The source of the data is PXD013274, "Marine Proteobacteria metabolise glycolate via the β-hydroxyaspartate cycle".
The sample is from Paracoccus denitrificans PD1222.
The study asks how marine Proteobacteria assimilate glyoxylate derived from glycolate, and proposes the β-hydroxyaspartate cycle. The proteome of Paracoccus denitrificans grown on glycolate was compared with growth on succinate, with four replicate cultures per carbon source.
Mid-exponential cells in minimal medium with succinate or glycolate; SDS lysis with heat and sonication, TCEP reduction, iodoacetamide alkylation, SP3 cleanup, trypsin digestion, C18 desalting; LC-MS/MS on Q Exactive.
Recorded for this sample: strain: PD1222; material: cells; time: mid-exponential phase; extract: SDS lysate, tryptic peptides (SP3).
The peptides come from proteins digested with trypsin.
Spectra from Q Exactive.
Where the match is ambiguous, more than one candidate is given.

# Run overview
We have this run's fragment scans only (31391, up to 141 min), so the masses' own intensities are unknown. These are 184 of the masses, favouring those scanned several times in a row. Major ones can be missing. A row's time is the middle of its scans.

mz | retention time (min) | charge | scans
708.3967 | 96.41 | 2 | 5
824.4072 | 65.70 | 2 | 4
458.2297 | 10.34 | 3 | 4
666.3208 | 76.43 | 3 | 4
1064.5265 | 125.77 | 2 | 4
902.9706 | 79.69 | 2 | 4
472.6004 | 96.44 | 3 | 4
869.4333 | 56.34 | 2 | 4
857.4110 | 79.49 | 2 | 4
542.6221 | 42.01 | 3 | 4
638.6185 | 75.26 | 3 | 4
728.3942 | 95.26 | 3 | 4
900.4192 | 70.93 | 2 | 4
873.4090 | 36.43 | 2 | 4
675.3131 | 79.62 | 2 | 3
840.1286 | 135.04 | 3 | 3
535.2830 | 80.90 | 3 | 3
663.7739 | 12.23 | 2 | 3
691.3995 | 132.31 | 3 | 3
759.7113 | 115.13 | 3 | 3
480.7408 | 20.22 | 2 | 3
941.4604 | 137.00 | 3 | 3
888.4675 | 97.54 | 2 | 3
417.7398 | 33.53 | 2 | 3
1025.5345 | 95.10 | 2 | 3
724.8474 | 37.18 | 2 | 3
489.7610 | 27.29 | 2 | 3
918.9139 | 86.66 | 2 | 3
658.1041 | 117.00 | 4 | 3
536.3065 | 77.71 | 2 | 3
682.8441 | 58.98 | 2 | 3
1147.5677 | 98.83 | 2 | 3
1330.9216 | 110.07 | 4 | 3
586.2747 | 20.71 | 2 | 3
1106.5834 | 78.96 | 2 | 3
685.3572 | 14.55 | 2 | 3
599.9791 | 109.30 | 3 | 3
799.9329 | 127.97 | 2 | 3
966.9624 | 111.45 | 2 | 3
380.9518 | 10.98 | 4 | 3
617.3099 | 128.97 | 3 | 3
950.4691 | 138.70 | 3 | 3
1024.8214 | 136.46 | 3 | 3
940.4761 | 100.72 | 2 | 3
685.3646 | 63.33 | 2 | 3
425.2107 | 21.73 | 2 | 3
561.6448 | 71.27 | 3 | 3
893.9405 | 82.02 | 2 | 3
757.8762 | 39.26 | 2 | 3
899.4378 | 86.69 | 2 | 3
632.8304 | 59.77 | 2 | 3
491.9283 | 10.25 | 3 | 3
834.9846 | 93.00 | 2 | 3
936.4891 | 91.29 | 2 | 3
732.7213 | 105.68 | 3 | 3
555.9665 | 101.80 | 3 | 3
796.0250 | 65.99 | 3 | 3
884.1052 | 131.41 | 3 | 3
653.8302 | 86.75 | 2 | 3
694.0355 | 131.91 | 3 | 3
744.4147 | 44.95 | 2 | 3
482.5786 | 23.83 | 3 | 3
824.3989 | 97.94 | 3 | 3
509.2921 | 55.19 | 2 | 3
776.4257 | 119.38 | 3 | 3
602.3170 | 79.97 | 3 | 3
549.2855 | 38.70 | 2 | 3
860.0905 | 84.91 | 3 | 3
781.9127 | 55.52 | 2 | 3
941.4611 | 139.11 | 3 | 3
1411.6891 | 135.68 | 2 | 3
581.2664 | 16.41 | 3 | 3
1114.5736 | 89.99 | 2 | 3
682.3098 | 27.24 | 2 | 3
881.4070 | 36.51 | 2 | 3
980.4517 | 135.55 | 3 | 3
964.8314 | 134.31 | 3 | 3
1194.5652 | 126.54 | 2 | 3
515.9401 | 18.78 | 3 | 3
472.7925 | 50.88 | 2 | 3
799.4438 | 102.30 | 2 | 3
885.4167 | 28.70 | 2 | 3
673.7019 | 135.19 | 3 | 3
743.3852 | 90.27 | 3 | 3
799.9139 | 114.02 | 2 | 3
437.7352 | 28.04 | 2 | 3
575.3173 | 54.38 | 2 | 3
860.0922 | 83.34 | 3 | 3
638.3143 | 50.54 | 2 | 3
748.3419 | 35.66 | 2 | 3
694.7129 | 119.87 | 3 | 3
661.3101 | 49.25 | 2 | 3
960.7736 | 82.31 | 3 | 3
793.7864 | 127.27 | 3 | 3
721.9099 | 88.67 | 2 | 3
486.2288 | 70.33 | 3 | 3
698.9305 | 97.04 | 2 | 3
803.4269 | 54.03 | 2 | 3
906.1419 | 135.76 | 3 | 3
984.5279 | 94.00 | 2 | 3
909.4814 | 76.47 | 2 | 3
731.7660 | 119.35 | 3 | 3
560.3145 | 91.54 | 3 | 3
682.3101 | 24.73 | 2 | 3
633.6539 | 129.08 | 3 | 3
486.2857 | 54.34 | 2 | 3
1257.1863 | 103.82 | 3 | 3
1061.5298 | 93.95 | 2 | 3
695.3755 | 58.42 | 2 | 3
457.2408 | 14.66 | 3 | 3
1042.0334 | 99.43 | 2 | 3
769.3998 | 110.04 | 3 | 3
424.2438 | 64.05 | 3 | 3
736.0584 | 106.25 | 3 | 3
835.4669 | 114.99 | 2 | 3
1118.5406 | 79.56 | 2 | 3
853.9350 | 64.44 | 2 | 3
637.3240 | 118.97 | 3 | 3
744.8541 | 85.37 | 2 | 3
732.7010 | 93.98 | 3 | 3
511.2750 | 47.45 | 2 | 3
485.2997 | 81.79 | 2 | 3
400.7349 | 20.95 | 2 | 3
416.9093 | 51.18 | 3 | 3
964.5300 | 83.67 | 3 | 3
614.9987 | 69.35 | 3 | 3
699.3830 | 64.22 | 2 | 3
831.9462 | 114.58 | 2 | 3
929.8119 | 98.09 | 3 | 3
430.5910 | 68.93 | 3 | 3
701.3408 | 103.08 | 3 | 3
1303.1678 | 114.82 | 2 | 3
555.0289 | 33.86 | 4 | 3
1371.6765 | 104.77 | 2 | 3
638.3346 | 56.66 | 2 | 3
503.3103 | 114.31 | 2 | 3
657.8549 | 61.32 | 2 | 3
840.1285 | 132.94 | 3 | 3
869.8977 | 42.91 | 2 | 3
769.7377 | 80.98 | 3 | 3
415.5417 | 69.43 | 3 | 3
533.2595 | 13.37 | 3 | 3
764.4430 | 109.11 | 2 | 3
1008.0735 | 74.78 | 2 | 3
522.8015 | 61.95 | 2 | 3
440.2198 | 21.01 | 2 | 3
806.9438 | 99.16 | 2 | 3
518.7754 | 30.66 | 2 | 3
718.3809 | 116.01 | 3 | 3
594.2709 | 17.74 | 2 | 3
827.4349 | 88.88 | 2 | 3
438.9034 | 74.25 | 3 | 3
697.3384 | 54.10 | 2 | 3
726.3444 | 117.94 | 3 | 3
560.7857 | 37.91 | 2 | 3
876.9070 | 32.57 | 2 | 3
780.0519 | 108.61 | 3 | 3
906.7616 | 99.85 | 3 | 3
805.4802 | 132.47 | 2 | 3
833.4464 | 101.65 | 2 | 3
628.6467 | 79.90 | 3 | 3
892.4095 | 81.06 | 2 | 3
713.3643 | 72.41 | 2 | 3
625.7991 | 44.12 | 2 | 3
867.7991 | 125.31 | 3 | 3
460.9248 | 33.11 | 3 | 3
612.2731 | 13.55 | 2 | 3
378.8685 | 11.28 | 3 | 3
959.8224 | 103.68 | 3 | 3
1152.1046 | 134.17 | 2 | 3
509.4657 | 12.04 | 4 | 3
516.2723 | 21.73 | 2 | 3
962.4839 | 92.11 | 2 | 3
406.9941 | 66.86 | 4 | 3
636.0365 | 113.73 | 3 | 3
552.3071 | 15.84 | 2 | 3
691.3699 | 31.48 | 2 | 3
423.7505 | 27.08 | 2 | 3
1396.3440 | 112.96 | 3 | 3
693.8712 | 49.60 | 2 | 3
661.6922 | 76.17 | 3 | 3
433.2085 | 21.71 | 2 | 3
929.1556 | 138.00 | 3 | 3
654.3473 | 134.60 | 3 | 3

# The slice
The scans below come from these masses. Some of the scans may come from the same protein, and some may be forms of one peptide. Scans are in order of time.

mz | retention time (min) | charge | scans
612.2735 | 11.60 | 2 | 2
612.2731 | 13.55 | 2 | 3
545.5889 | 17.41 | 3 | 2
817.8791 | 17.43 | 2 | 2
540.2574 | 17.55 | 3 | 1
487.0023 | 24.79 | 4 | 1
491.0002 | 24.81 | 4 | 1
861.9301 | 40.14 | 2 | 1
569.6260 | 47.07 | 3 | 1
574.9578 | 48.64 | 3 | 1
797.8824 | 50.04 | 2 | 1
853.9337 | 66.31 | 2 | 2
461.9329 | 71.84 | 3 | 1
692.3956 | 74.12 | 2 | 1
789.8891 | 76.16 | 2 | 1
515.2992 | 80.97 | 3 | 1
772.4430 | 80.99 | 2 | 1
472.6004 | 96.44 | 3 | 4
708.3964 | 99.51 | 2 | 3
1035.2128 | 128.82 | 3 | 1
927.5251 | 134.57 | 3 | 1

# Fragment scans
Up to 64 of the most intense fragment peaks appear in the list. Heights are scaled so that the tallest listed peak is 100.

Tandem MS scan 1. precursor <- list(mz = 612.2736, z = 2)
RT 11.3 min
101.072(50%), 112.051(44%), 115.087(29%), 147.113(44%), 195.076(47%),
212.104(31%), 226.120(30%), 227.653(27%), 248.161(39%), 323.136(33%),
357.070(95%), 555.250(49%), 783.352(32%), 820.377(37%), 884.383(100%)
Best match: NPQTQEM[Oxidation]MTK (confidence 65%); else NPQTQEMM[Oxidation]TK (confidence 35%)
Source protein: Histone family protein DNA-binding protein (Pden_0405, A1AZ25)
Assignments under the best match: {"y7+": 884.383, "Imm-Q": 101.072, "y9++": 555.250, "b2-NH3+": 195.076, "y1+": 147.113, "y2+": 248.161, "b3-NH3+": 323.136, "y6+": 783.352, "b2+": 212.104, "int. PQ": 226.120}

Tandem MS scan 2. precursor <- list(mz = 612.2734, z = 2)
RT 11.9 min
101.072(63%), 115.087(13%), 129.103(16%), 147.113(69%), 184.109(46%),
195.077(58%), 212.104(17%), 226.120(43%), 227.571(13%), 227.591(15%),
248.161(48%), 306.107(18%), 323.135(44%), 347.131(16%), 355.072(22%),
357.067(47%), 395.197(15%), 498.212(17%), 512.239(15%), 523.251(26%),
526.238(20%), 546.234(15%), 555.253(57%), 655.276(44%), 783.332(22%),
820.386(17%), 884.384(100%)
Best match: NPQTQEMM[Oxidation]TK (confidence 90%); else NPQTQEM[Oxidation]MTK (confidence 10%)
Source protein: Histone family protein DNA-binding protein (Pden_0405, A1AZ25)
Assignments under the best match: {"y7+": 884.384, "y1+": 147.113, "Imm-Q": 101.072, "b2-NH3+": 195.077, "y9++": 555.253, "y2+": 248.161, "a2+": 184.109, "y5+": 655.276, "b3-NH3+": 323.135, "int. PQ": 226.120, "y9-CH4SO++": 523.251, "y6+": 783.332, "y4+": 526.238, "b2+": 212.104, "y8-NH3++": 498.212, "y7-CH4SO+": 820.386, "y1-H2O+": 129.103, "y3+": 395.197}

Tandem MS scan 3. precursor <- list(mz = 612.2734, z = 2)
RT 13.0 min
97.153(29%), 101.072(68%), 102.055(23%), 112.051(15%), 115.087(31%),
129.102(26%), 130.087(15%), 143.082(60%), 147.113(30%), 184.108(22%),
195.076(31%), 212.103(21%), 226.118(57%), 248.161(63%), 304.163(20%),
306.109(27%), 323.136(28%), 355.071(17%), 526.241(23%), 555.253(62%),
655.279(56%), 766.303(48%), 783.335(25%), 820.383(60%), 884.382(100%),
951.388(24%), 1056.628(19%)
Same precursor as scan 2. A modification may sit on another residue here, which would move the fragments between the two sites. Shared peaks include that scan's b2+, y1+, y2+, y4+, y5+, y6+, y7+ and y9++.
Best match: NPQTQEM[Oxidation]MTK (confidence 55%); else NPQTQEMM[Oxidation]TK (confidence 40%)
Source protein: Histone family protein DNA-binding protein (Pden_0405, A1AZ25)
Assignments under the best match: {"y7+": 884.382, "Imm-Q": 101.072, "y2+": 248.161, "y9++": 555.253, "y7-CH4SO+": 820.383, "int. PQ": 226.118, "y5+": 655.279, "y6-NH3+": 766.303, "b2-NH3+": 195.076, "y1+": 147.113, "b3-NH3+": 323.136, "y1-H2O+": 129.102, "y6+": 783.335, "Imm-E": 102.055, "y4+": 526.241, "a2+": 184.108, "b2+": 212.103, "y1-NH3+": 130.087}

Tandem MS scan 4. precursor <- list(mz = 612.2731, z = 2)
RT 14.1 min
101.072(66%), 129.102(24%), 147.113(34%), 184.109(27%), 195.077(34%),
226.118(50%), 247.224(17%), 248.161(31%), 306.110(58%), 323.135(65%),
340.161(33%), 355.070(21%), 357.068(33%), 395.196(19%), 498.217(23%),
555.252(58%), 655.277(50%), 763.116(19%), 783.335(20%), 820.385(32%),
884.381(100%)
The same precursor as scan 2, but 2 min later. Shared peaks include that scan's y1+, y2+, y3+, y5+, y6+, y7+ and y9++.
Best match: NPQTQEMM[Oxidation]TK (confidence 80%); else NPQTQEM[Oxidation]MTK (confidence 15%)
Source protein: Histone family protein DNA-binding protein (Pden_0405, A1AZ25)
Assignments under the best match: {"y7+": 884.381, "Imm-Q": 101.072, "b3-NH3+": 323.135, "y9++": 555.252, "int. PQ": 226.118, "y5+": 655.277, "b2-NH3+": 195.077, "y1+": 147.113, "b3+": 340.161, "y7-CH4SO+": 820.385, "y2+": 248.161, "a2+": 184.109, "y1-H2O+": 129.102, "y8-NH3++": 498.217, "y6+": 783.335, "y3+": 395.196}

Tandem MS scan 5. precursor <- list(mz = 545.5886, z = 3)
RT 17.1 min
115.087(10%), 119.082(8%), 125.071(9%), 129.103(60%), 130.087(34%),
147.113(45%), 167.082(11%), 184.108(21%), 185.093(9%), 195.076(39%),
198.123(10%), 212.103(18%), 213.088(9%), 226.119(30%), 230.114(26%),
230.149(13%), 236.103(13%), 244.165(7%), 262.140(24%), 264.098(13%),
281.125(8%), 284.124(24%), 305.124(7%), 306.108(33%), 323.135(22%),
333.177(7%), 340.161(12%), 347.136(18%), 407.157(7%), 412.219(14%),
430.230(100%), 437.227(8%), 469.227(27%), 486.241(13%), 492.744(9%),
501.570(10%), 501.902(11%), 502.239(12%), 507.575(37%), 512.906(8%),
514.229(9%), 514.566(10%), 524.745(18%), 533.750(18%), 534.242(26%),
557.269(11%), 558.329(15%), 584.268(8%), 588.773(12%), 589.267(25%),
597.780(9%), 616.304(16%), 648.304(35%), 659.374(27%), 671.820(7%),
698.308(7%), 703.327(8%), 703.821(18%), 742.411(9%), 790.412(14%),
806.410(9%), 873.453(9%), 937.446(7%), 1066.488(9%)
Relative to scan 2, this peptide measures about 411.21 Da heavier. Recurring here: that scan's b2+ and y1+. Shifted by that mass: scan 2's y2+ to 659.374 (y6+ here), y4+ to 937.446 (y8+ here), y5+ to 1066.488 (y9+ here).
Best match: NPQTQEM[Oxidation]MTKPADK (confidence 60%); else NPQTQEMM[Oxidation]TKPADK (confidence 40%)
Source protein: Histone family protein DNA-binding protein (Pden_0405, A1AZ25)
Assignments under the best match: {"y4+": 430.230, "y1-H2O+": 129.103, "y1+": 147.113, "b2-NH3+": 195.076, "y13+++": 507.575, "y11++": 648.304, "y1-NH3+": 130.087, "int. PQ": 226.119, "y8++": 469.227, "y6+": 659.374, "int. QT": 230.114, "y10-NH3++": 589.267, "y2+": 262.140, "int. PAD": 284.124, "b3-NH3+": 323.135, "a2+": 184.108, "y9++": 533.750, "b2+": 212.103, "y12-NH3++": 703.821, "y9-H2O++": 524.745, "y11-CH4SO++": 616.304, "y5+": 558.329, "y4-H2O+": 412.219, "y7+": 790.412, "int. TK": 230.149, "b3+": 340.161, "y10-H2O++": 588.773, "int. PQ-CO": 198.123, "y10++": 597.780, "y8-CH4SO+": 873.453, "y9+": 1066.488, "y12-H2O++": 703.327, "int. PQTQE": 584.268, "y8-CH4SO++": 437.227, "y3+": 333.177, "b6+": 698.308, "y8+": 937.446}

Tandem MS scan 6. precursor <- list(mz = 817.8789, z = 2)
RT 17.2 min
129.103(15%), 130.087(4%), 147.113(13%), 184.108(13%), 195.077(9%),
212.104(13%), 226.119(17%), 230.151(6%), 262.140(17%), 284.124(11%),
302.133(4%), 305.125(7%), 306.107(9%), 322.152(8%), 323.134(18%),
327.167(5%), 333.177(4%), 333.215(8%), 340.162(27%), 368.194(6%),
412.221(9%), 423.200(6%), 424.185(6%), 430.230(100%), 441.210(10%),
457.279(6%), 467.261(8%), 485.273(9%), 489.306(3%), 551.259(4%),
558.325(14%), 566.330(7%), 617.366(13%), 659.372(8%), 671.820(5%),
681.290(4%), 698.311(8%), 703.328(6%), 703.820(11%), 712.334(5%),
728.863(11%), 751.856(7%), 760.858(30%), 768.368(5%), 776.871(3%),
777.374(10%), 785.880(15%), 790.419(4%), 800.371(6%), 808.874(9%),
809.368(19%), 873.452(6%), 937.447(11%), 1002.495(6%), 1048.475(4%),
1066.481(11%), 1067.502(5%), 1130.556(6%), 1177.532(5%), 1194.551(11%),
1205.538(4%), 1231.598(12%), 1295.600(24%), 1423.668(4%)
Compared with scan 2, this peptide measures about 411.21 Da heavier. Recurring here: that scan's b2+ and y1+. Shifted by that mass, divided by the ion's charge: that scan's y2+ to 659.372 (y6+ here), y4+ to 937.447 (y8+ here), y6+ to 1194.551 (y10+ here), y7+ to 1295.600 (y11+ here), y9++ to 760.858 (y13++ here).
Best match: NPQTQEM[Oxidation]MTKPADK (confidence 80%); else NPQTQEMM[Oxidation]TKPADK (confidence 15%)
Source protein: Histone family protein DNA-binding protein (Pden_0405, A1AZ25)
Assignments under the best match: {"y4+": 430.230, "y13++": 760.858, "b3+": 340.162, "y11+": 1295.600, "precursor-NH3++": 809.368, "b3-NH3+": 323.134, "int. PQ": 226.119, "y2+": 262.140, "y1-H2O+": 129.103, "precursor-CH4SO++": 785.880, "y5+": 558.325, "y1+": 147.113, "a2+": 184.108, "b2+": 212.104, "y11-CH4SO+": 1231.598, "y8+": 937.447, "int. PAD": 284.124, "y10+": 1194.551, "y13-CH4SO++": 728.863, "y12-NH3++": 703.820, "b4+": 441.210, "y4-H2O+": 412.221, "b2-NH3+": 195.077, "precursor-H2O++": 808.874, "b3-H2O+": 322.152, "b6+": 698.311, "y6+": 659.372, "y13-H2O++": 751.856, "y8-CH4SO+": 873.452, "y12-H2O++": 703.328, "y10-CH4SO+": 1130.556, "y9-CH4SO+": 1002.495, "b4-H2O+": 423.200, "b4-NH3+": 424.185, "int. TK": 230.151, "y10-NH3+": 1177.532, "y12++": 712.334, "int. PQT": 327.167, "y7+": 790.419, "y1-NH3+": 130.087, "y9-H2O+": 1048.475, "y12+": 1423.668, "b6-NH3+": 681.290, "b10+": 1205.538, "b5-H2O+": 551.259, "y3+": 333.177}

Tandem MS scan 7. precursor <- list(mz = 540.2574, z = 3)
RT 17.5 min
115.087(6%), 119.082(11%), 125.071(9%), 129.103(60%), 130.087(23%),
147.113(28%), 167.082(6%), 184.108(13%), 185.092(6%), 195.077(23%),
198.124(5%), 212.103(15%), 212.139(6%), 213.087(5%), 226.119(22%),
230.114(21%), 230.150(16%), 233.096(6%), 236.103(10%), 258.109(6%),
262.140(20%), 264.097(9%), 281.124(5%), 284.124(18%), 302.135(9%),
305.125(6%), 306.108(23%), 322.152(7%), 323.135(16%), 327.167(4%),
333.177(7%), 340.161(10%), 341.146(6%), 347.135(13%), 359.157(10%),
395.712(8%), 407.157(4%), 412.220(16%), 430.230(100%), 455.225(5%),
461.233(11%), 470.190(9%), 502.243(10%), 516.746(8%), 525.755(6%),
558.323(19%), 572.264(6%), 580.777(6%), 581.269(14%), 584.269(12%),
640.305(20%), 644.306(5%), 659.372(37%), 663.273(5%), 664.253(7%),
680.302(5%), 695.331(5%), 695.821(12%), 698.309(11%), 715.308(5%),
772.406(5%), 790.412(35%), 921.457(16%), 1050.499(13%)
Compared with scan 2, this peptide measures about 395.22 Da heavier. Shared peaks include that scan's b2+ and y1+. Moved by the same mass: that scan's y3+ to 790.412 (y7+ here), y4+ to 921.457 (y8+ here), y5+ to 1050.499 (y9+ here).
Best match: NPQTQEMMTKPADK (confidence 99%)
Source protein: Histone family protein DNA-binding protein (Pden_0405, A1AZ25)
Assignments: {"y4+": 430.230, "y1-H2O+": 129.103, "y6+": 659.372, "y7+": 790.412, "y1+": 147.113, "y1-NH3+": 130.087, "b2-NH3+": 195.077, "int. PQ": 226.119, "int. QT": 230.114, "y2+": 262.140, "y11++": 640.305, "y5+": 558.323, "int. PAD": 284.124, "int. TK": 230.150, "b3-NH3+": 323.135, "y8+": 921.457, "y4-H2O+": 412.220, "b2+": 212.103, "y10-NH3++": 581.269, "y9+": 1050.499, "a2+": 184.108, "int. PQTQE": 584.269, "y12-NH3++": 695.821, "b6+": 698.309, "y8++": 461.233, "y13+++": 502.243, "b3+": 340.161, "int. TQE": 359.157, "y9-H2O++": 516.746, "y7++": 395.712, "b3-H2O+": 322.152, "y3+": 333.177, "int. QE": 258.109, "y9++": 525.755, "int. MT": 233.096, "int. TQE-H2O": 341.146, "int. TK-H2O": 212.139, "y10-H2O++": 580.777, "int. PQTQEM": 715.308, "int. PQTQ": 455.225, "y7-H2O+": 772.406, "int. PQ-CO": 198.124, "y12-H2O++": 695.331, "b6-H2O+": 680.302, "int. PQT": 327.167}

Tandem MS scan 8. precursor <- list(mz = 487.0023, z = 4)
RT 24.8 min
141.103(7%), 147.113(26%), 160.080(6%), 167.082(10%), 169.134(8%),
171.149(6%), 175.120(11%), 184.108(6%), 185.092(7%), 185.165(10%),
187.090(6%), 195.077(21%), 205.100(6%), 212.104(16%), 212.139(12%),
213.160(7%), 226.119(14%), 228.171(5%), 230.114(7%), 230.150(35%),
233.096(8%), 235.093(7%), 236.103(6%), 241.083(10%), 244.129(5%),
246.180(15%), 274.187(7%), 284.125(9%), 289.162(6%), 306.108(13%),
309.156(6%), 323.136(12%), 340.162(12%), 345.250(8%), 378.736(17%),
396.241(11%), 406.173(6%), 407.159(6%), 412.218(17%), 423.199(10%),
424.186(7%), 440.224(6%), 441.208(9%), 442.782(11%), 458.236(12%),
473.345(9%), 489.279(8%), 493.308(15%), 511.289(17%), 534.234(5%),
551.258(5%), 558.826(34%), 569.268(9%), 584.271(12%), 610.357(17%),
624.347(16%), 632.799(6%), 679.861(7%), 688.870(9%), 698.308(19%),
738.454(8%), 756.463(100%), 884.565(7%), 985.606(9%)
Against scan 7, this peptide measures about 326.23 Da heavier. Recurring here: that scan's b2+, b3+, b6+ and y1+. Shifted by that mass, divided by the ion's charge: scan 7's y4+ to 756.463 (y7+ here), y5+ to 884.565 (y8+ here), y6+ to 985.606 (y9+ here), y7++ to 558.826 (y10++ here), y8++ to 624.347 (y11++ here).
Best match: NPQTQEMMTKPADKVVK (confidence 99%)
Source protein: Histone family protein DNA-binding protein (Pden_0405, A1AZ25)
Assignments: {"y7+": 756.463, "int. TK": 230.150, "y10++": 558.826, "y1+": 147.113, "b2-NH3+": 195.077, "b6+": 698.308, "y7++": 378.736, "int. PADKVV": 610.357, "int. PADKV": 511.289, "int. KPAD": 412.218, "y11++": 624.347, "b2+": 212.104, "y2+": 246.180, "y9++": 493.308, "int. PQ": 226.119, "b3+": 340.162, "b3-NH3+": 323.136, "int. PQTQE": 584.271, "int. TK-H2O": 212.139, "y8++": 442.782, "b4-H2O+": 423.199, "b4+": 441.208, "b5+": 569.268, "y9+": 985.606, "y12++": 688.870, "y4+": 473.345, "int. PAD": 284.125, "y7-H2O+": 738.454, "y3+": 345.250, "int. MT": 233.096, "b4-NH3+": 424.186, "y12-H2O++": 679.861, "y8+": 884.565, "int. QT": 230.114, "a2+": 184.108, "int. MT-CO": 205.100, "b5-H2O+": 551.258, "int. DK": 244.129, "y2-H2O+": 228.171}

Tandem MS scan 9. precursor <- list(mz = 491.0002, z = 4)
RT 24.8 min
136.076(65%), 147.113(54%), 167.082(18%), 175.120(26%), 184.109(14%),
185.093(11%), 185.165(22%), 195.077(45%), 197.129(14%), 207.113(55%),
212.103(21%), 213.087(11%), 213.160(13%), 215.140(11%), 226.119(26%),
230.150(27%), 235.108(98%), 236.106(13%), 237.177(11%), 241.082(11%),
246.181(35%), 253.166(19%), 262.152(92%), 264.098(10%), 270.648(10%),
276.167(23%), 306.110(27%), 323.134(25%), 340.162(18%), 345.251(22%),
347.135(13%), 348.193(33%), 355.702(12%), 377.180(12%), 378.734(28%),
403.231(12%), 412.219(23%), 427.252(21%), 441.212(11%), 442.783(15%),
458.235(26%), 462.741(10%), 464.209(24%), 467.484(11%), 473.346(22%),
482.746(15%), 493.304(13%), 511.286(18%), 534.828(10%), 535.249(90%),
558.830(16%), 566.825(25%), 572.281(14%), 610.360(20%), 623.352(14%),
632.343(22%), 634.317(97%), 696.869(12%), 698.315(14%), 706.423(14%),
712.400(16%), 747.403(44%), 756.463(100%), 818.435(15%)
Compared with scan 8, this peptide measures about 15.99 Da heavier. Shared peaks include that scan's y1+, y2+, y3+, y4+, y7+, y7++, y8++ and y9++. Shifted by that mass, divided by the ion's charge: scan 8's y10++ to 566.825, y11++ to 632.343, y12++ to 696.869.
Best match: NPQTQEMM[Oxidation]TKPADKVVK (confidence 70%); else NPQTQEM[Oxidation]MTKPADKVVK (confidence 30%)
Source protein: Histone family protein DNA-binding protein (Pden_0405, A1AZ25)
Assignments under the best match: {"y7+": 756.463, "y1+": 147.113, "b2-NH3+": 195.077, "y2+": 246.181, "y7++": 378.734, "y10++": 566.825, "b3-NH3+": 323.134, "int. KPAD": 412.219, "y4+": 473.346, "y3+": 345.251, "y11++": 632.343, "b2+": 212.103, "int. PADKVV": 610.360, "int. PADKV": 511.286, "b3+": 340.162, "y8++": 442.783, "b6+": 698.315, "a2+": 184.109, "y9++": 493.304, "y12++": 696.869, "b4+": 441.212, "y4++": 237.177, "y10-CH4SO++": 534.828}

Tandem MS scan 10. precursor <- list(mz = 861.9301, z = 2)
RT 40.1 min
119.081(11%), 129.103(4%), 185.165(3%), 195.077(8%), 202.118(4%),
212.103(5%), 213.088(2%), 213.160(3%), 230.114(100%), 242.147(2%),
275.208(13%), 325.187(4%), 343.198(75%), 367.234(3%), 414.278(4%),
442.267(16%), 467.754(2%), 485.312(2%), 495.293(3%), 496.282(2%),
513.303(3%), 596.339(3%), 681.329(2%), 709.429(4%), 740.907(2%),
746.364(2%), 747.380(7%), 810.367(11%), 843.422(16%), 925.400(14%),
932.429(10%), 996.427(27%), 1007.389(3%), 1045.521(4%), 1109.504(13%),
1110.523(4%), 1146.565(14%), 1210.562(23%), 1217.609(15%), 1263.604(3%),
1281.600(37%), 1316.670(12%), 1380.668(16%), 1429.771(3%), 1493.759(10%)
Best match: TQLVATLADEM[Oxidation]GSDKK (confidence 99%)
Source protein: Histone family protein DNA-binding protein (Pden_0405, A1AZ25)
Assignments: {"b2+": 230.114, "b3+": 343.198, "y12+": 1281.600, "y9+": 996.427, "y11+": 1210.562, "y13+": 1380.668, "b4+": 442.267, "y12-CH4SO+": 1217.609, "y8+": 925.400, "y11-CH4SO+": 1146.565, "y2+": 275.208, "y13-CH4SO+": 1316.670, "y7+": 810.367, "y9-CH4SO+": 932.429, "y14+": 1493.759, "y14++": 747.380, "b2-H2O+": 212.103, "b7-H2O+": 709.429, "y1-H2O+": 129.103, "b3-H2O+": 325.187, "y10-CH4SO+": 1045.521, "a2+": 202.118, "b5-H2O+": 495.293, "b6-H2O+": 596.339, "b5+": 513.303, "int. LV": 213.160, "int. LV-CO": 185.165, "a5+": 485.312, "y6+": 681.329, "y7-CH4SO+": 746.364, "b2-NH3+": 213.088, "b5-NH3+": 496.282}

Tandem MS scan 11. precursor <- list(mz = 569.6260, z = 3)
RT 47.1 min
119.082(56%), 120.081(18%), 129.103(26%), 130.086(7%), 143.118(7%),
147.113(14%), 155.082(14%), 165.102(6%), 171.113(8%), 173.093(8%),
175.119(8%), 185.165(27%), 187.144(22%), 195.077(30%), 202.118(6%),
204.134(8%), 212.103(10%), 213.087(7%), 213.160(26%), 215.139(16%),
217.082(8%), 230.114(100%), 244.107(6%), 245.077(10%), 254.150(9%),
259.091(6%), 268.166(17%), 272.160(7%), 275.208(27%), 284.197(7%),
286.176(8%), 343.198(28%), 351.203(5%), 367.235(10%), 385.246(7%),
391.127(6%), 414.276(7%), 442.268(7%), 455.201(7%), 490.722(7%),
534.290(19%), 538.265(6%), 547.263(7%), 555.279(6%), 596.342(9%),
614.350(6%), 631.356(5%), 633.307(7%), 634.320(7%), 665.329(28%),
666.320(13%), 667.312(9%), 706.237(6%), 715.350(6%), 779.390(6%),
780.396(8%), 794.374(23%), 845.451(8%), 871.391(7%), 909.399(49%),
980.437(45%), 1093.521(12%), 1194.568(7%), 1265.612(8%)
Compared with scan 10, the neutral mass is about 15.99 Da lighter. The peaks in common include scan 10's b2+, b3+, b4+ and y2+. Shifted by that mass: scan 10's y6+ to 665.329, y7+ to 794.374, y8+ to 909.399, y9+ to 980.437, y11+ to 1194.568.
Best match: TQLVATLADEMGSDKK (confidence 99%)
Source protein: Histone family protein DNA-binding protein (Pden_0405, A1AZ25)
Assignments: {"b2+": 230.114, "y8+": 909.399, "y9+": 980.437, "y6+": 665.329, "b3+": 343.198, "int. LV-CO": 185.165, "y2+": 275.208, "int. LV": 213.160, "y1-H2O+": 129.103, "y7+": 794.374, "int. TL-CO": 187.144, "y5+": 534.290, "int. ATL-H2O": 268.166, "int. TL": 215.139, "y1+": 147.113, "int. AT-H2O": 155.082, "y10+": 1093.521, "b2-H2O+": 212.103, "int. DE": 245.077, "int. VAT-H2O": 254.150, "b6-H2O+": 596.342, "int. ATL": 286.176, "int. DE-CO": 217.082, "int. AT": 173.093, "int. VA": 171.113, "y12+": 1265.612, "int. LVA": 284.197, "int. VA-CO": 143.118, "y11+": 1194.568, "y12++": 633.307, "int. VAT": 272.160, "y8++": 455.201, "y10++": 547.263, "b2-NH3+": 213.087, "int. LVAT": 385.246, "y1-NH3+": 130.086, "b4+": 442.268, "y9++": 490.722, "int. MGSD": 391.127, "a2+": 202.118, "b6+": 614.350}

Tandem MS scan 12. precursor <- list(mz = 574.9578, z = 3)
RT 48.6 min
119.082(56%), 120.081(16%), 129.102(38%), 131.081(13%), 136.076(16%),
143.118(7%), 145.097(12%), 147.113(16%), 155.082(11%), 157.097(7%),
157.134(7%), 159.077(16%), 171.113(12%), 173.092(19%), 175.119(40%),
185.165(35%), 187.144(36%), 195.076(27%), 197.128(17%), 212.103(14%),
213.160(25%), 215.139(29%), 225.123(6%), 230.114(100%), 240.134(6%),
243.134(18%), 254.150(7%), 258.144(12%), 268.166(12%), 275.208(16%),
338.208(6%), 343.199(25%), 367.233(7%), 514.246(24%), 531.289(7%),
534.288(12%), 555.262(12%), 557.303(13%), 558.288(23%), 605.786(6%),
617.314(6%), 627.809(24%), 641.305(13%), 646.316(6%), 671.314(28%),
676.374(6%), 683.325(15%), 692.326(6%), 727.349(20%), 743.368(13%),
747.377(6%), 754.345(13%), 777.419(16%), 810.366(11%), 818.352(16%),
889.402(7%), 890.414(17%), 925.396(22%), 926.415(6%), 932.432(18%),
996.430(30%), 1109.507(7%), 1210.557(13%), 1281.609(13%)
Same neutral mass as scan 10, at another charge, but 8 min later. The peaks in common include scan 10's b3+, y2+, y7+, y8+, y9+, y11+, y12+ and y14++.
Best match: TQLVATLADEM[Oxidation]GSDKK (confidence 99%)
Source protein: Histone family protein DNA-binding protein (Pden_0405, A1AZ25)
Assignments: {"b2+": 230.114, "y1-H2O+": 129.102, "y9+": 996.430, "b3+": 343.199, "y8+": 925.396, "y9-CH4SO+": 932.432, "y1+": 147.113, "y2+": 275.208, "b2-H2O+": 212.103, "y11+": 1210.557, "y12+": 1281.609, "y12++": 641.305, "y10++": 555.262, "y5+": 534.288, "y7+": 810.366, "y10+": 1109.507, "y11++": 605.786, "y14++": 747.377}

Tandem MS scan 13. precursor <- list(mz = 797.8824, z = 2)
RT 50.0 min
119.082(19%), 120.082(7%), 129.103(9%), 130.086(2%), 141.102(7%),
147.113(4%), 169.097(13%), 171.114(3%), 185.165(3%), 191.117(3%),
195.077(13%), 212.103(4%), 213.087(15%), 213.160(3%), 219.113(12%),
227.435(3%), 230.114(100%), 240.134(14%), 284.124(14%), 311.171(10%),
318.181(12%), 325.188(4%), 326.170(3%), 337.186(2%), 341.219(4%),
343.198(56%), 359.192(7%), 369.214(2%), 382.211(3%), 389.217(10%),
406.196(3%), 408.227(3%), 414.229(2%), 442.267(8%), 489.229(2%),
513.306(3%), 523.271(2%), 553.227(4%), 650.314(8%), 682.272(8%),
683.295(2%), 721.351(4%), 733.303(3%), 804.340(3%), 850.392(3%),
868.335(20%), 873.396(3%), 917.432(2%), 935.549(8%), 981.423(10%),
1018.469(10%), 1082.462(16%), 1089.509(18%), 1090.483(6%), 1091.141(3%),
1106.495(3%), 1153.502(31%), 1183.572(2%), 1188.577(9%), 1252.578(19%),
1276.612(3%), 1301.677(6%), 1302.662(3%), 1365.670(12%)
Relative to scan 10, this peptide measures about 128.10 Da lighter. The peaks in common include scan 10's b2+, b3+, b4+ and b5+. Moved by the same mass: that scan's y2+ to 147.113 (y1+ here), y6+ to 553.227 (y5+ here), y7+ to 682.272 (y6+ here), y9+ to 868.335 (y8+ here), y11+ to 1082.462 (y10+ here).
Best match: TQLVATLADEM[Oxidation]GSDK (confidence 99%)
Source protein: Histone family protein DNA-binding protein (Pden_0405, A1AZ25)
Assignments: {"b2+": 230.114, "b3+": 343.198, "y11+": 1153.502, "y8+": 868.335, "y12+": 1252.578, "y11-CH4SO+": 1089.509, "y10+": 1082.462, "b2-NH3+": 213.087, "y13+": 1365.670, "y9+": 981.423, "y10-CH4SO+": 1018.469, "y12-CH4SO+": 1188.577, "y1-H2O+": 129.103, "y6+": 682.272, "b4+": 442.267, "y1+": 147.113, "b2-H2O+": 212.103, "b3-H2O+": 325.188, "y5+": 553.227, "int. QLV": 341.219, "int. LV": 213.160, "y8-CH4SO+": 804.340, "y7-CH4SO+": 733.303, "y4+": 406.196, "b3-NH3+": 326.170, "int. LV-CO": 185.165, "int. VA": 171.114, "b5+": 513.306, "y5-CH4SO+": 489.229, "y1-NH3+": 130.086}
Apparently also in the isolation window: FAVAVQQEAGPDAYK [z=2] - b2+ 219.113, b3+ 318.181, b4+ 389.217, y6+ 650.314, y7+ 721.351, y8+ 850.392, y12+ 1276.612

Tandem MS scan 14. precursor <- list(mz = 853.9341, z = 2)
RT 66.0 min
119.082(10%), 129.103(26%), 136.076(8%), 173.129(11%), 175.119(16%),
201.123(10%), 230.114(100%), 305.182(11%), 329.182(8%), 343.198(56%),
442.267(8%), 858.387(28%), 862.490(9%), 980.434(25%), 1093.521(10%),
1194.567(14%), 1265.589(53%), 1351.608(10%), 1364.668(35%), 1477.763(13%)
The same neutral mass as scan 11, at another charge, but 19 min later. The peaks in common include that scan's b2+, b3+, b4+, y9+, y10+, y11+ and y12+.
Best match: TQLVATLADEMGSDKK (confidence 90%)
Source protein: Histone family protein DNA-binding protein (Pden_0405, A1AZ25)
Assignments: {"b2+": 230.114, "b3+": 343.198, "y12+": 1265.589, "y13+": 1364.668, "y1-H2O+": 129.103, "y9+": 980.434, "y11+": 1194.567, "y14+": 1477.763, "y10+": 1093.521, "b4+": 442.267}

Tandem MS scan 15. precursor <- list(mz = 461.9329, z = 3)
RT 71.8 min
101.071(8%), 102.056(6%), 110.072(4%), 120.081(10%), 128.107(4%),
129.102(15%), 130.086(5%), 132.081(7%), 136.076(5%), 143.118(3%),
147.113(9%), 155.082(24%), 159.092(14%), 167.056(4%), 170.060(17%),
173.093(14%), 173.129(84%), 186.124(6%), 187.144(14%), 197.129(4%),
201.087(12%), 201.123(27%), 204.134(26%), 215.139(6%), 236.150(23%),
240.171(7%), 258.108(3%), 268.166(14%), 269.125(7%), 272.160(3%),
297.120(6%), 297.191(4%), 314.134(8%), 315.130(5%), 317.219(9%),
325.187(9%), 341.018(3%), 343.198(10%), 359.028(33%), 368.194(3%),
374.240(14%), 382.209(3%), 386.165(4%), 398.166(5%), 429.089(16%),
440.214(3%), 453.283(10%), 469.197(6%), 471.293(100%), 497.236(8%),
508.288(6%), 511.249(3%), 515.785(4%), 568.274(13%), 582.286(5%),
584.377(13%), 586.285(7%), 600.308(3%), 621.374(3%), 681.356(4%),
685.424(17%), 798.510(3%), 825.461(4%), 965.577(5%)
Best match: TVAEGGALTLPGIGK (confidence 99%)
Source protein: Histone family protein DNA-binding protein (Pden_0405, A1AZ25)
Assignments: {"y5+": 471.293, "a2+": 173.129, "b2+": 201.123, "y2+": 204.134, "int. PG": 155.082, "y5++": 236.150, "y7+": 685.424, "y1-H2O+": 129.102, "int. LPG": 268.166, "int. LT-CO": 187.144, "y4+": 374.240, "int. AE-CO": 173.093, "y6+": 584.377, "b7-H2O+": 568.274, "int. AE": 201.087, "int. GALT": 343.198, "y1+": 147.113, "int. PGIG": 325.187, "y3+": 317.219, "b6-H2O+": 497.236, "b7+": 586.285, "int. LT": 215.139, "Imm-E": 102.056, "y2-H2O+": 186.124, "int. AEGG": 315.130, "y1-NH3+": 130.086, "y11-H2O+": 965.577, "int. LT-H2O": 197.129, "b8-H2O+": 681.356, "b3+": 272.160, "y8+": 798.510, "int. AEG": 258.108, "b5-H2O+": 440.214}

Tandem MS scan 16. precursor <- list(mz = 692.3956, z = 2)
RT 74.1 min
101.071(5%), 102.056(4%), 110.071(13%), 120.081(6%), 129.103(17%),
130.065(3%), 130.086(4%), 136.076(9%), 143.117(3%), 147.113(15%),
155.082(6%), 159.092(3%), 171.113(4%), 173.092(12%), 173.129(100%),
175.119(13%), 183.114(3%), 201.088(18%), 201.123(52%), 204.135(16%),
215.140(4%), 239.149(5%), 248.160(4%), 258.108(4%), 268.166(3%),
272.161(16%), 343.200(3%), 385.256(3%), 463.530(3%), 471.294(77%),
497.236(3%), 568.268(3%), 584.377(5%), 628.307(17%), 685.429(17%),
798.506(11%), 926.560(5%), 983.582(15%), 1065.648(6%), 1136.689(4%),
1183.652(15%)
Same neutral mass as scan 15, in a different charge state, but 2 min later. Recurring here: that scan's b2+, b3+, y1+, y2+, y5+, y6+, y7+ and y8+.
Best match: TVAEGGALTLPGIGK (confidence 99%)
Source protein: Histone family protein DNA-binding protein (Pden_0405, A1AZ25)
Assignments: {"a2+": 173.129, "y5+": 471.294, "b2+": 201.123, "int. AE": 201.088, "y7+": 685.429, "y1-H2O+": 129.103, "b3+": 272.161, "y2+": 204.135, "y11+": 983.582, "y13+": 1183.652, "y1+": 147.113, "int. AE-CO": 173.092, "y8+": 798.506, "int. PG": 155.082, "y6+": 584.377, "y10+": 926.560, "y1-NH3+": 130.086, "int. VA": 171.113, "int. LT": 215.140, "int. AEG": 258.108, "Imm-E": 102.056, "int. LPG": 268.166, "b7-H2O+": 568.268, "b6-H2O+": 497.236, "int. GALT": 343.200, "b2-H2O+": 183.114, "int. VA-CO": 143.117}

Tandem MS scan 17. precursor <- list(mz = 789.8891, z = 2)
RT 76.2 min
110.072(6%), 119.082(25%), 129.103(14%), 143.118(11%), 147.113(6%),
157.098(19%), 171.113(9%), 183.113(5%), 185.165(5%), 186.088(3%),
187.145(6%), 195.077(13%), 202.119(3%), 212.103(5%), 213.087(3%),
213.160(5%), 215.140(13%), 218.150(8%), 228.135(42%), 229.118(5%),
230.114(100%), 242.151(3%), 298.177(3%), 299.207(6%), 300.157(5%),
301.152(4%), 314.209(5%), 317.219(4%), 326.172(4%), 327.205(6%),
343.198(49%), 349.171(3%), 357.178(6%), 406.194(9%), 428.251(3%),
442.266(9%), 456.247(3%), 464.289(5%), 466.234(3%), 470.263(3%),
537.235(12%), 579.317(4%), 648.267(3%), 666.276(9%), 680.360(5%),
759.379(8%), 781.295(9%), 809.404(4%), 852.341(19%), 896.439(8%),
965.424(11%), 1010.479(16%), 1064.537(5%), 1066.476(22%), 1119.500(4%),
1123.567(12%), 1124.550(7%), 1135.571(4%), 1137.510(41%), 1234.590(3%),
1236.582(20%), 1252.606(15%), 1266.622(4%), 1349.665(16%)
Against scan 13, this peptide measures about 15.99 Da lighter. Shared peaks include scan 13's b2+, b3+, b4+, y1+ and y4+. Moved by the same mass: that scan's y5+ to 537.235, y6+ to 666.276, y8+ to 852.341, y9+ to 965.424, y10+ to 1066.476.
Best match: TQLVATLADEMGSDK (confidence 99%)
Source protein: Histone family protein DNA-binding protein (Pden_0405, A1AZ25)
Assignments: {"b2+": 230.114, "b3+": 343.198, "y11+": 1137.510, "y10+": 1066.476, "y12+": 1236.582, "y8+": 852.341, "y13+": 1349.665, "y1-H2O+": 129.103, "int. TL": 215.140, "y5+": 537.235, "y9+": 965.424, "int. VA-CO": 143.118, "y4+": 406.194, "int. VA": 171.113, "b4+": 442.266, "y6+": 666.276, "int. TL-CO": 187.145, "y1+": 147.113, "int. LV-CO": 185.165, "int. LAD": 300.157, "b2-H2O+": 212.103, "int. LV": 213.160, "y11-H2O+": 1119.500, "b3-NH3+": 326.172, "y3+": 349.171, "int. QL": 242.151, "a2+": 202.119, "b2-NH3+": 213.087, "y6-H2O+": 648.267}

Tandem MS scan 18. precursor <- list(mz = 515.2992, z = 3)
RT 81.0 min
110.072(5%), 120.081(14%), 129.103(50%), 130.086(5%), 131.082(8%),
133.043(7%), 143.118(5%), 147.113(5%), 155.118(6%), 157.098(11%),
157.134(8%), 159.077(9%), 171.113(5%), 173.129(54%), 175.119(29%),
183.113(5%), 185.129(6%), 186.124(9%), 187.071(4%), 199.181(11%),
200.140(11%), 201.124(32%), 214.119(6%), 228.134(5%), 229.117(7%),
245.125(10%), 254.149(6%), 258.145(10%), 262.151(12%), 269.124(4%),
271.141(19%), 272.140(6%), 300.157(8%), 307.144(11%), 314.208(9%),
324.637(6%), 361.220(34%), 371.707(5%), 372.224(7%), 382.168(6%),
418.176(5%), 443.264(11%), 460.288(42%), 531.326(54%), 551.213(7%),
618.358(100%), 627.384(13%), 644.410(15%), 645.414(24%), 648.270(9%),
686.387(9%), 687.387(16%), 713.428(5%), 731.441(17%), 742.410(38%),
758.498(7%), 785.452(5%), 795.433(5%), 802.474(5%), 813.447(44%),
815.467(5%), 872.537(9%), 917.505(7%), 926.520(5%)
Best match: KTAAAALDALSAVVSR (confidence 99%)
Source protein: Histone family protein DNA-binding protein (Pden_0405, A1AZ25)
Assignments: {"y6+": 618.358, "int. LS-CO": 173.129, "y5+": 531.326, "b9+": 813.447, "y4+": 460.288, "b8+": 742.410, "y3+": 361.220, "int. LS": 201.124, "y1+": 175.119, "y7+": 731.441, "b7+": 627.384, "y2+": 262.151, "b5+": 443.264, "int. SAV": 258.145, "y2-NH3+": 245.125, "int. SA": 159.077, "int. SA-CO": 131.082, "int. ALD": 300.157, "int. AL-CO": 157.134, "b4+": 372.224, "y9+": 917.505, "int. LD": 229.117, "int. AL": 185.129, "int. AAA": 214.119, "y8+": 802.474, "b8++": 371.707, "int. LS-H2O": 183.113, "int. AV": 171.113, "y8-NH3+": 785.452, "int. AV-CO": 143.118, "b9-H2O+": 795.433, "y7-H2O+": 713.428, "int. DA": 187.071}

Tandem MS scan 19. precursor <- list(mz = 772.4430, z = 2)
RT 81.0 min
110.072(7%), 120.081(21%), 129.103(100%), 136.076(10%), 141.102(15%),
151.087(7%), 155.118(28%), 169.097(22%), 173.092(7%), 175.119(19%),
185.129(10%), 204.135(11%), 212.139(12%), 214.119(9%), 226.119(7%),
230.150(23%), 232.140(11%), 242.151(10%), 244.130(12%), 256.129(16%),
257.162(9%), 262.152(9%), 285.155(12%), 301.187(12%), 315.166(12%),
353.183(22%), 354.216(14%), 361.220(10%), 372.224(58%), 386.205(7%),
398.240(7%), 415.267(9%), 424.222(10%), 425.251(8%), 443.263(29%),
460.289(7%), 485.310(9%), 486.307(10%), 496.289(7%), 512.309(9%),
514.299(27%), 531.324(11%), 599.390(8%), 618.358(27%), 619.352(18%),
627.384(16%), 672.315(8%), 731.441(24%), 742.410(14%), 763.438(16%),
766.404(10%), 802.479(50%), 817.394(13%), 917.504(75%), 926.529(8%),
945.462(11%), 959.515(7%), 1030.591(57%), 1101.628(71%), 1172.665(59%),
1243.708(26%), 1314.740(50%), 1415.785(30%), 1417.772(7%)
Same neutral mass as scan 18, at another charge and at about the same time. Shared peaks include that scan's y2+, y3+, y4+, y5+, y6+, y7+, y8+ and y9+.
Best match: KTAAAALDALSAVVSR (confidence 99%)
Source protein: Histone family protein DNA-binding protein (Pden_0405, A1AZ25)
Assignments: {"y9+": 917.504, "y11+": 1101.628, "y12+": 1172.665, "b4+": 372.224, "y10+": 1030.591, "y8+": 802.479, "y14+": 1314.740, "y15+": 1415.785, "b5+": 443.263, "y6+": 618.358, "b6+": 514.299, "y13+": 1243.708, "y7+": 731.441, "b2+": 230.150, "y1+": 175.119, "precursor-H2O++": 763.438, "b7+": 627.384, "b8+": 742.410, "b4-H2O+": 354.216, "int. TAAA": 315.166, "b2-H2O+": 212.139, "b3+": 301.187, "int. AAAA": 285.155, "int. TAA": 244.130, "y5+": 531.324, "a6+": 486.307, "int. AL": 185.129, "y3+": 361.220, "y2+": 262.152, "a5+": 415.267, "int. AAA": 214.119, "b10+": 926.529, "b5-H2O+": 425.251, "a7+": 599.390, "int. TA": 173.092, "b6-H2O+": 496.289, "int. TAA-H2O": 226.119, "y4+": 460.289}

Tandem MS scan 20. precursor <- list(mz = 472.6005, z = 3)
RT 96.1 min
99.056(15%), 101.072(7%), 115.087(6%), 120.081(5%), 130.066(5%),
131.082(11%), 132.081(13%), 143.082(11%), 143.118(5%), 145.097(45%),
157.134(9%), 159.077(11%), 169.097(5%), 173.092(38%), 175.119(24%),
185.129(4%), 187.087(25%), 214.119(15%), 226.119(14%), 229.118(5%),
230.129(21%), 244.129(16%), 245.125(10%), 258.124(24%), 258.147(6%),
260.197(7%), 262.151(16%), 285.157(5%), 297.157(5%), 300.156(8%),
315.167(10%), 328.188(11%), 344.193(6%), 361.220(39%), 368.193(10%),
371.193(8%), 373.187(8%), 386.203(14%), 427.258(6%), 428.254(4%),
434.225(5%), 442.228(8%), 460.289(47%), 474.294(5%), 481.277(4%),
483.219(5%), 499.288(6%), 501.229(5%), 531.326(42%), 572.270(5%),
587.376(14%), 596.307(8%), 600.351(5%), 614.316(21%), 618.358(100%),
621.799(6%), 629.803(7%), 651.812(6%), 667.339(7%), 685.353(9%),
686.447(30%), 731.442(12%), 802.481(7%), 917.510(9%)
Relative to scan 19, this peptide measures about 128.09 Da lighter. Shared peaks include that scan's y2+, y3+, y4+, y5+, y6+, y7+, y8+ and y9+. Moved by the same mass: that scan's b3+ to 173.092 (b2+ here), b4+ to 244.129 (b3+ here), b5+ to 315.167 (b4+ here), b6+ to 386.203 (b5+ here), b7+ to 499.288 (b6+ here).
Best match: TAAAALDALSAVVSR (confidence 99%)
Source protein: Histone family protein DNA-binding protein (Pden_0405, A1AZ25)
Assignments: {"y6+": 618.358, "y4+": 460.289, "a2+": 145.097, "y5+": 531.326, "y3+": 361.220, "b2+": 173.092, "y1+": 175.119, "b7+": 614.316, "b3+": 244.129, "y2+": 262.151, "int. AAA": 214.119, "b3-H2O+": 226.119, "b5+": 386.203, "y7+": 731.442, "int. AA": 143.082, "int. SA": 159.077, "int. SA-CO": 131.082, "b4+": 315.167, "b5-H2O+": 368.193, "y2-NH3+": 245.125, "b8+": 685.353, "y9+": 917.510, "int. AL-CO": 157.134, "int. ALD": 300.156, "b7-H2O+": 596.307, "int. AALD": 371.193, "b8-H2O+": 667.339, "y8+": 802.481, "int. AA-CO": 115.087, "y3-NH3+": 344.193, "b6+": 499.288, "int. SAV": 258.147, "int. LD": 229.118, "b4-H2O+": 297.157, "int. AAAA": 285.157, "y6-H2O+": 600.351, "b6-H2O+": 481.277, "int. AL": 185.129}

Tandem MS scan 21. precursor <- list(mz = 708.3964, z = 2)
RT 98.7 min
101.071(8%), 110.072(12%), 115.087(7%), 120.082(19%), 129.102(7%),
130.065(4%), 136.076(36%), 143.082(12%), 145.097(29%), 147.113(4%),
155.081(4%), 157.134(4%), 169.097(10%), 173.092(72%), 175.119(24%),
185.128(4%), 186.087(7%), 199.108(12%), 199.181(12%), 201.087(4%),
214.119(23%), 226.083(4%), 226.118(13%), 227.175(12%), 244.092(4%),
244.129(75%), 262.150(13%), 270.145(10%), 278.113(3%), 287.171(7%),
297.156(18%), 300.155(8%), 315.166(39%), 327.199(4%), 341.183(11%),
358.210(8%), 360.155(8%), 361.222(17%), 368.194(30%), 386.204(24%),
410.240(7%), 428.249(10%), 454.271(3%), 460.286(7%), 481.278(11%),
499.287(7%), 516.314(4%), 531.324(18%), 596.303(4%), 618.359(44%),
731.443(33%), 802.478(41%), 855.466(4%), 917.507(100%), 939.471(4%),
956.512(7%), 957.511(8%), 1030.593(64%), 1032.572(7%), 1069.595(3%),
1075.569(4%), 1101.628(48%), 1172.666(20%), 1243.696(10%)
The same neutral mass as scan 20, in a different charge state, but 3 min later. The peaks in common include that scan's y2+, y3+, y4+, y5+, y6+, y7+, y8+ and y9+.
Best match: TAAAALDALSAVVSR (confidence 99%)
Source protein: Histone family protein DNA-binding protein (Pden_0405, A1AZ25)
Assignments: {"y9+": 917.507, "b3+": 244.129, "b2+": 173.092, "y10+": 1030.593, "y11+": 1101.628, "y6+": 618.359, "y8+": 802.478, "b4+": 315.166, "y7+": 731.443, "b5-H2O+": 368.194, "a2+": 145.097, "y1+": 175.119, "b5+": 386.204, "int. AAA": 214.119, "y12+": 1172.666, "b4-H2O+": 297.156, "y5+": 531.324, "y3+": 361.222, "y2+": 262.150, "b3-H2O+": 226.118, "int. AA": 143.082, "b6-H2O+": 481.278, "y13+": 1243.696, "int. ALD": 300.155, "a5+": 358.210, "b11+ isotope": 957.511, "y4+": 460.286, "b11+": 956.512, "a4+": 287.171, "b6+": 499.287, "int. AA-CO": 115.087, "int. AL": 185.128, "b2-H2O+": 155.081, "b7-H2O+": 596.303, "int. AL-CO": 157.134}

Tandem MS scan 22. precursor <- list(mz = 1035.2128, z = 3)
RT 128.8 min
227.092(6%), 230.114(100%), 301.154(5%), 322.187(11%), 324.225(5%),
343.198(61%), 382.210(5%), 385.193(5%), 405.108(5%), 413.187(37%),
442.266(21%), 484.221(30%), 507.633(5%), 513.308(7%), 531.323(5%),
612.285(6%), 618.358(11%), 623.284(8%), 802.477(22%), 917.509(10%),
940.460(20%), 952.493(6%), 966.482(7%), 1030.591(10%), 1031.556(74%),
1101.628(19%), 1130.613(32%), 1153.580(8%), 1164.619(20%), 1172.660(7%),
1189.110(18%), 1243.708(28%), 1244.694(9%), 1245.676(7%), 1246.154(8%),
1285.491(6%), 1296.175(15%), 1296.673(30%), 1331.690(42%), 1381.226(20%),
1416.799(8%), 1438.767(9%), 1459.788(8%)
Compared with scan 11, this peptide measures about 1396.76 Da heavier. The peaks in common include scan 11's b2+, b3+ and b4+. Moved by the same mass, divided by the ion's charge: scan 11's y8++ to 1153.580 (y23++ here), y9++ to 1189.110 (y24++ here), y12++ to 1331.690 (y27++ here).
Best match: TQLVATLADEMGSDKKTAAAALDALSAVVSR (confidence 99%)
Source protein: Histone family protein DNA-binding protein (Pden_0405, A1AZ25)
Assignments: {"b2+": 230.114, "y21++": 1031.556, "b3+": 343.198, "y27++": 1331.690, "y26++ isotope": 1296.673, "y13+": 1243.708, "y8+": 802.477, "b4+": 442.266, "y28++": 1381.226, "y11+": 1101.628, "y24++": 1189.110, "y26++": 1296.175, "y6+": 618.358, "y10+": 1030.591, "y9+": 917.509, "y23++": 1153.580, "y12+": 1172.660, "b5+": 513.308, "b19++": 966.482, "y5+": 531.323}

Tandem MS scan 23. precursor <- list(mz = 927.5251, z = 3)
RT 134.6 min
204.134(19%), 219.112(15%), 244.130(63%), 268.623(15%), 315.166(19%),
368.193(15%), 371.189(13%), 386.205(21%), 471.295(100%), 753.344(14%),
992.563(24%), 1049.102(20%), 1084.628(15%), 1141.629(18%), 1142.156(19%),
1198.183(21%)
Relative to scan 20, this peptide measures about 1364.77 Da heavier. Recurring here: that scan's b3+, b4+ and b5+.
Best match: TAAAALDALSAVVSRTVAEGGALTLPGIGK (confidence 60%)
Source protein: Histone family protein DNA-binding protein (Pden_0405, A1AZ25), if the peptide is right
Assignments: {"y5+": 471.295, "b3+": 244.130, "b5+": 386.205, "y25++": 1198.183, "y2+": 204.134, "b4+": 315.166, "y24++": 1141.629, "b5-H2O+": 368.193}

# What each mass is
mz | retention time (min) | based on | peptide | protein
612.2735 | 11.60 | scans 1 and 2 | NPQTQEMM[Oxidation]TK (site uncertain) | Histone family protein DNA-binding protein (A1AZ25)
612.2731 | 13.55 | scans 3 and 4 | NPQTQEMM[Oxidation]TK (site uncertain) | Histone family protein DNA-binding protein (A1AZ25)
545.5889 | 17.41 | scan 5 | NPQTQEM[Oxidation]MTKPADK (site uncertain) | Histone family protein DNA-binding protein (A1AZ25)
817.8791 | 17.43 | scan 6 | NPQTQEM[Oxidation]MTKPADK (site uncertain) | Histone family protein DNA-binding protein (A1AZ25)
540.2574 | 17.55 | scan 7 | NPQTQEMMTKPADK | Histone family protein DNA-binding protein (A1AZ25)
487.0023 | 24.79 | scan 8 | NPQTQEMMTKPADKVVK | Histone family protein DNA-binding protein (A1AZ25)
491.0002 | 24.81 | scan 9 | NPQTQEMM[Oxidation]TKPADKVVK (site uncertain) | Histone family protein DNA-binding protein (A1AZ25)
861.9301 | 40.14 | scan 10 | TQLVATLADEM[Oxidation]GSDKK | Histone family protein DNA-binding protein (A1AZ25)
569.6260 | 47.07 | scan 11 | TQLVATLADEMGSDKK | Histone family protein DNA-binding protein (A1AZ25)
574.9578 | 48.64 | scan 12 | TQLVATLADEM[Oxidation]GSDKK | Histone family protein DNA-binding protein (A1AZ25)
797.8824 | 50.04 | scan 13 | TQLVATLADEM[Oxidation]GSDK | Histone family protein DNA-binding protein (A1AZ25)
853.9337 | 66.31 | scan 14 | TQLVATLADEMGSDKK | Histone family protein DNA-binding protein (A1AZ25)
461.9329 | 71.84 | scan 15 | TVAEGGALTLPGIGK | Histone family protein DNA-binding protein (A1AZ25)
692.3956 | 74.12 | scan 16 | TVAEGGALTLPGIGK | Histone family protein DNA-binding protein (A1AZ25)
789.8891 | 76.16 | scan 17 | TQLVATLADEMGSDK | Histone family protein DNA-binding protein (A1AZ25)
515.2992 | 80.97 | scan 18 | KTAAAALDALSAVVSR | Histone family protein DNA-binding protein (A1AZ25)
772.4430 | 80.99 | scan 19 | KTAAAALDALSAVVSR | Histone family protein DNA-binding protein (A1AZ25)
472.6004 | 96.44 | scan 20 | TAAAALDALSAVVSR | Histone family protein DNA-binding protein (A1AZ25)
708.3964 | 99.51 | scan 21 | TAAAALDALSAVVSR | Histone family protein DNA-binding protein (A1AZ25)
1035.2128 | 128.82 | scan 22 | TQLVATLADEMGSDKKTAAAALDALSAVVSR | Histone family protein DNA-binding protein (A1AZ25)
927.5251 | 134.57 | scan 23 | TAAAALDALSAVVSRTVAEGGALTLPGIGK (uncertain) | Histone family protein DNA-binding protein (A1AZ25), if the peptide is right

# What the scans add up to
- Scans 1, 2, 3, 4, 5, 6, 7, 8, 9, 10, 11, 12, 13, 14, 15, 16, 17, 18, 19, 20, 21 and 22: 9 peptides of Histone family protein DNA-binding protein (Pden_0405, A1AZ25). These scans cover residues 12-57 and 70-86 of its 99 residues. Scan 23 may belong here too.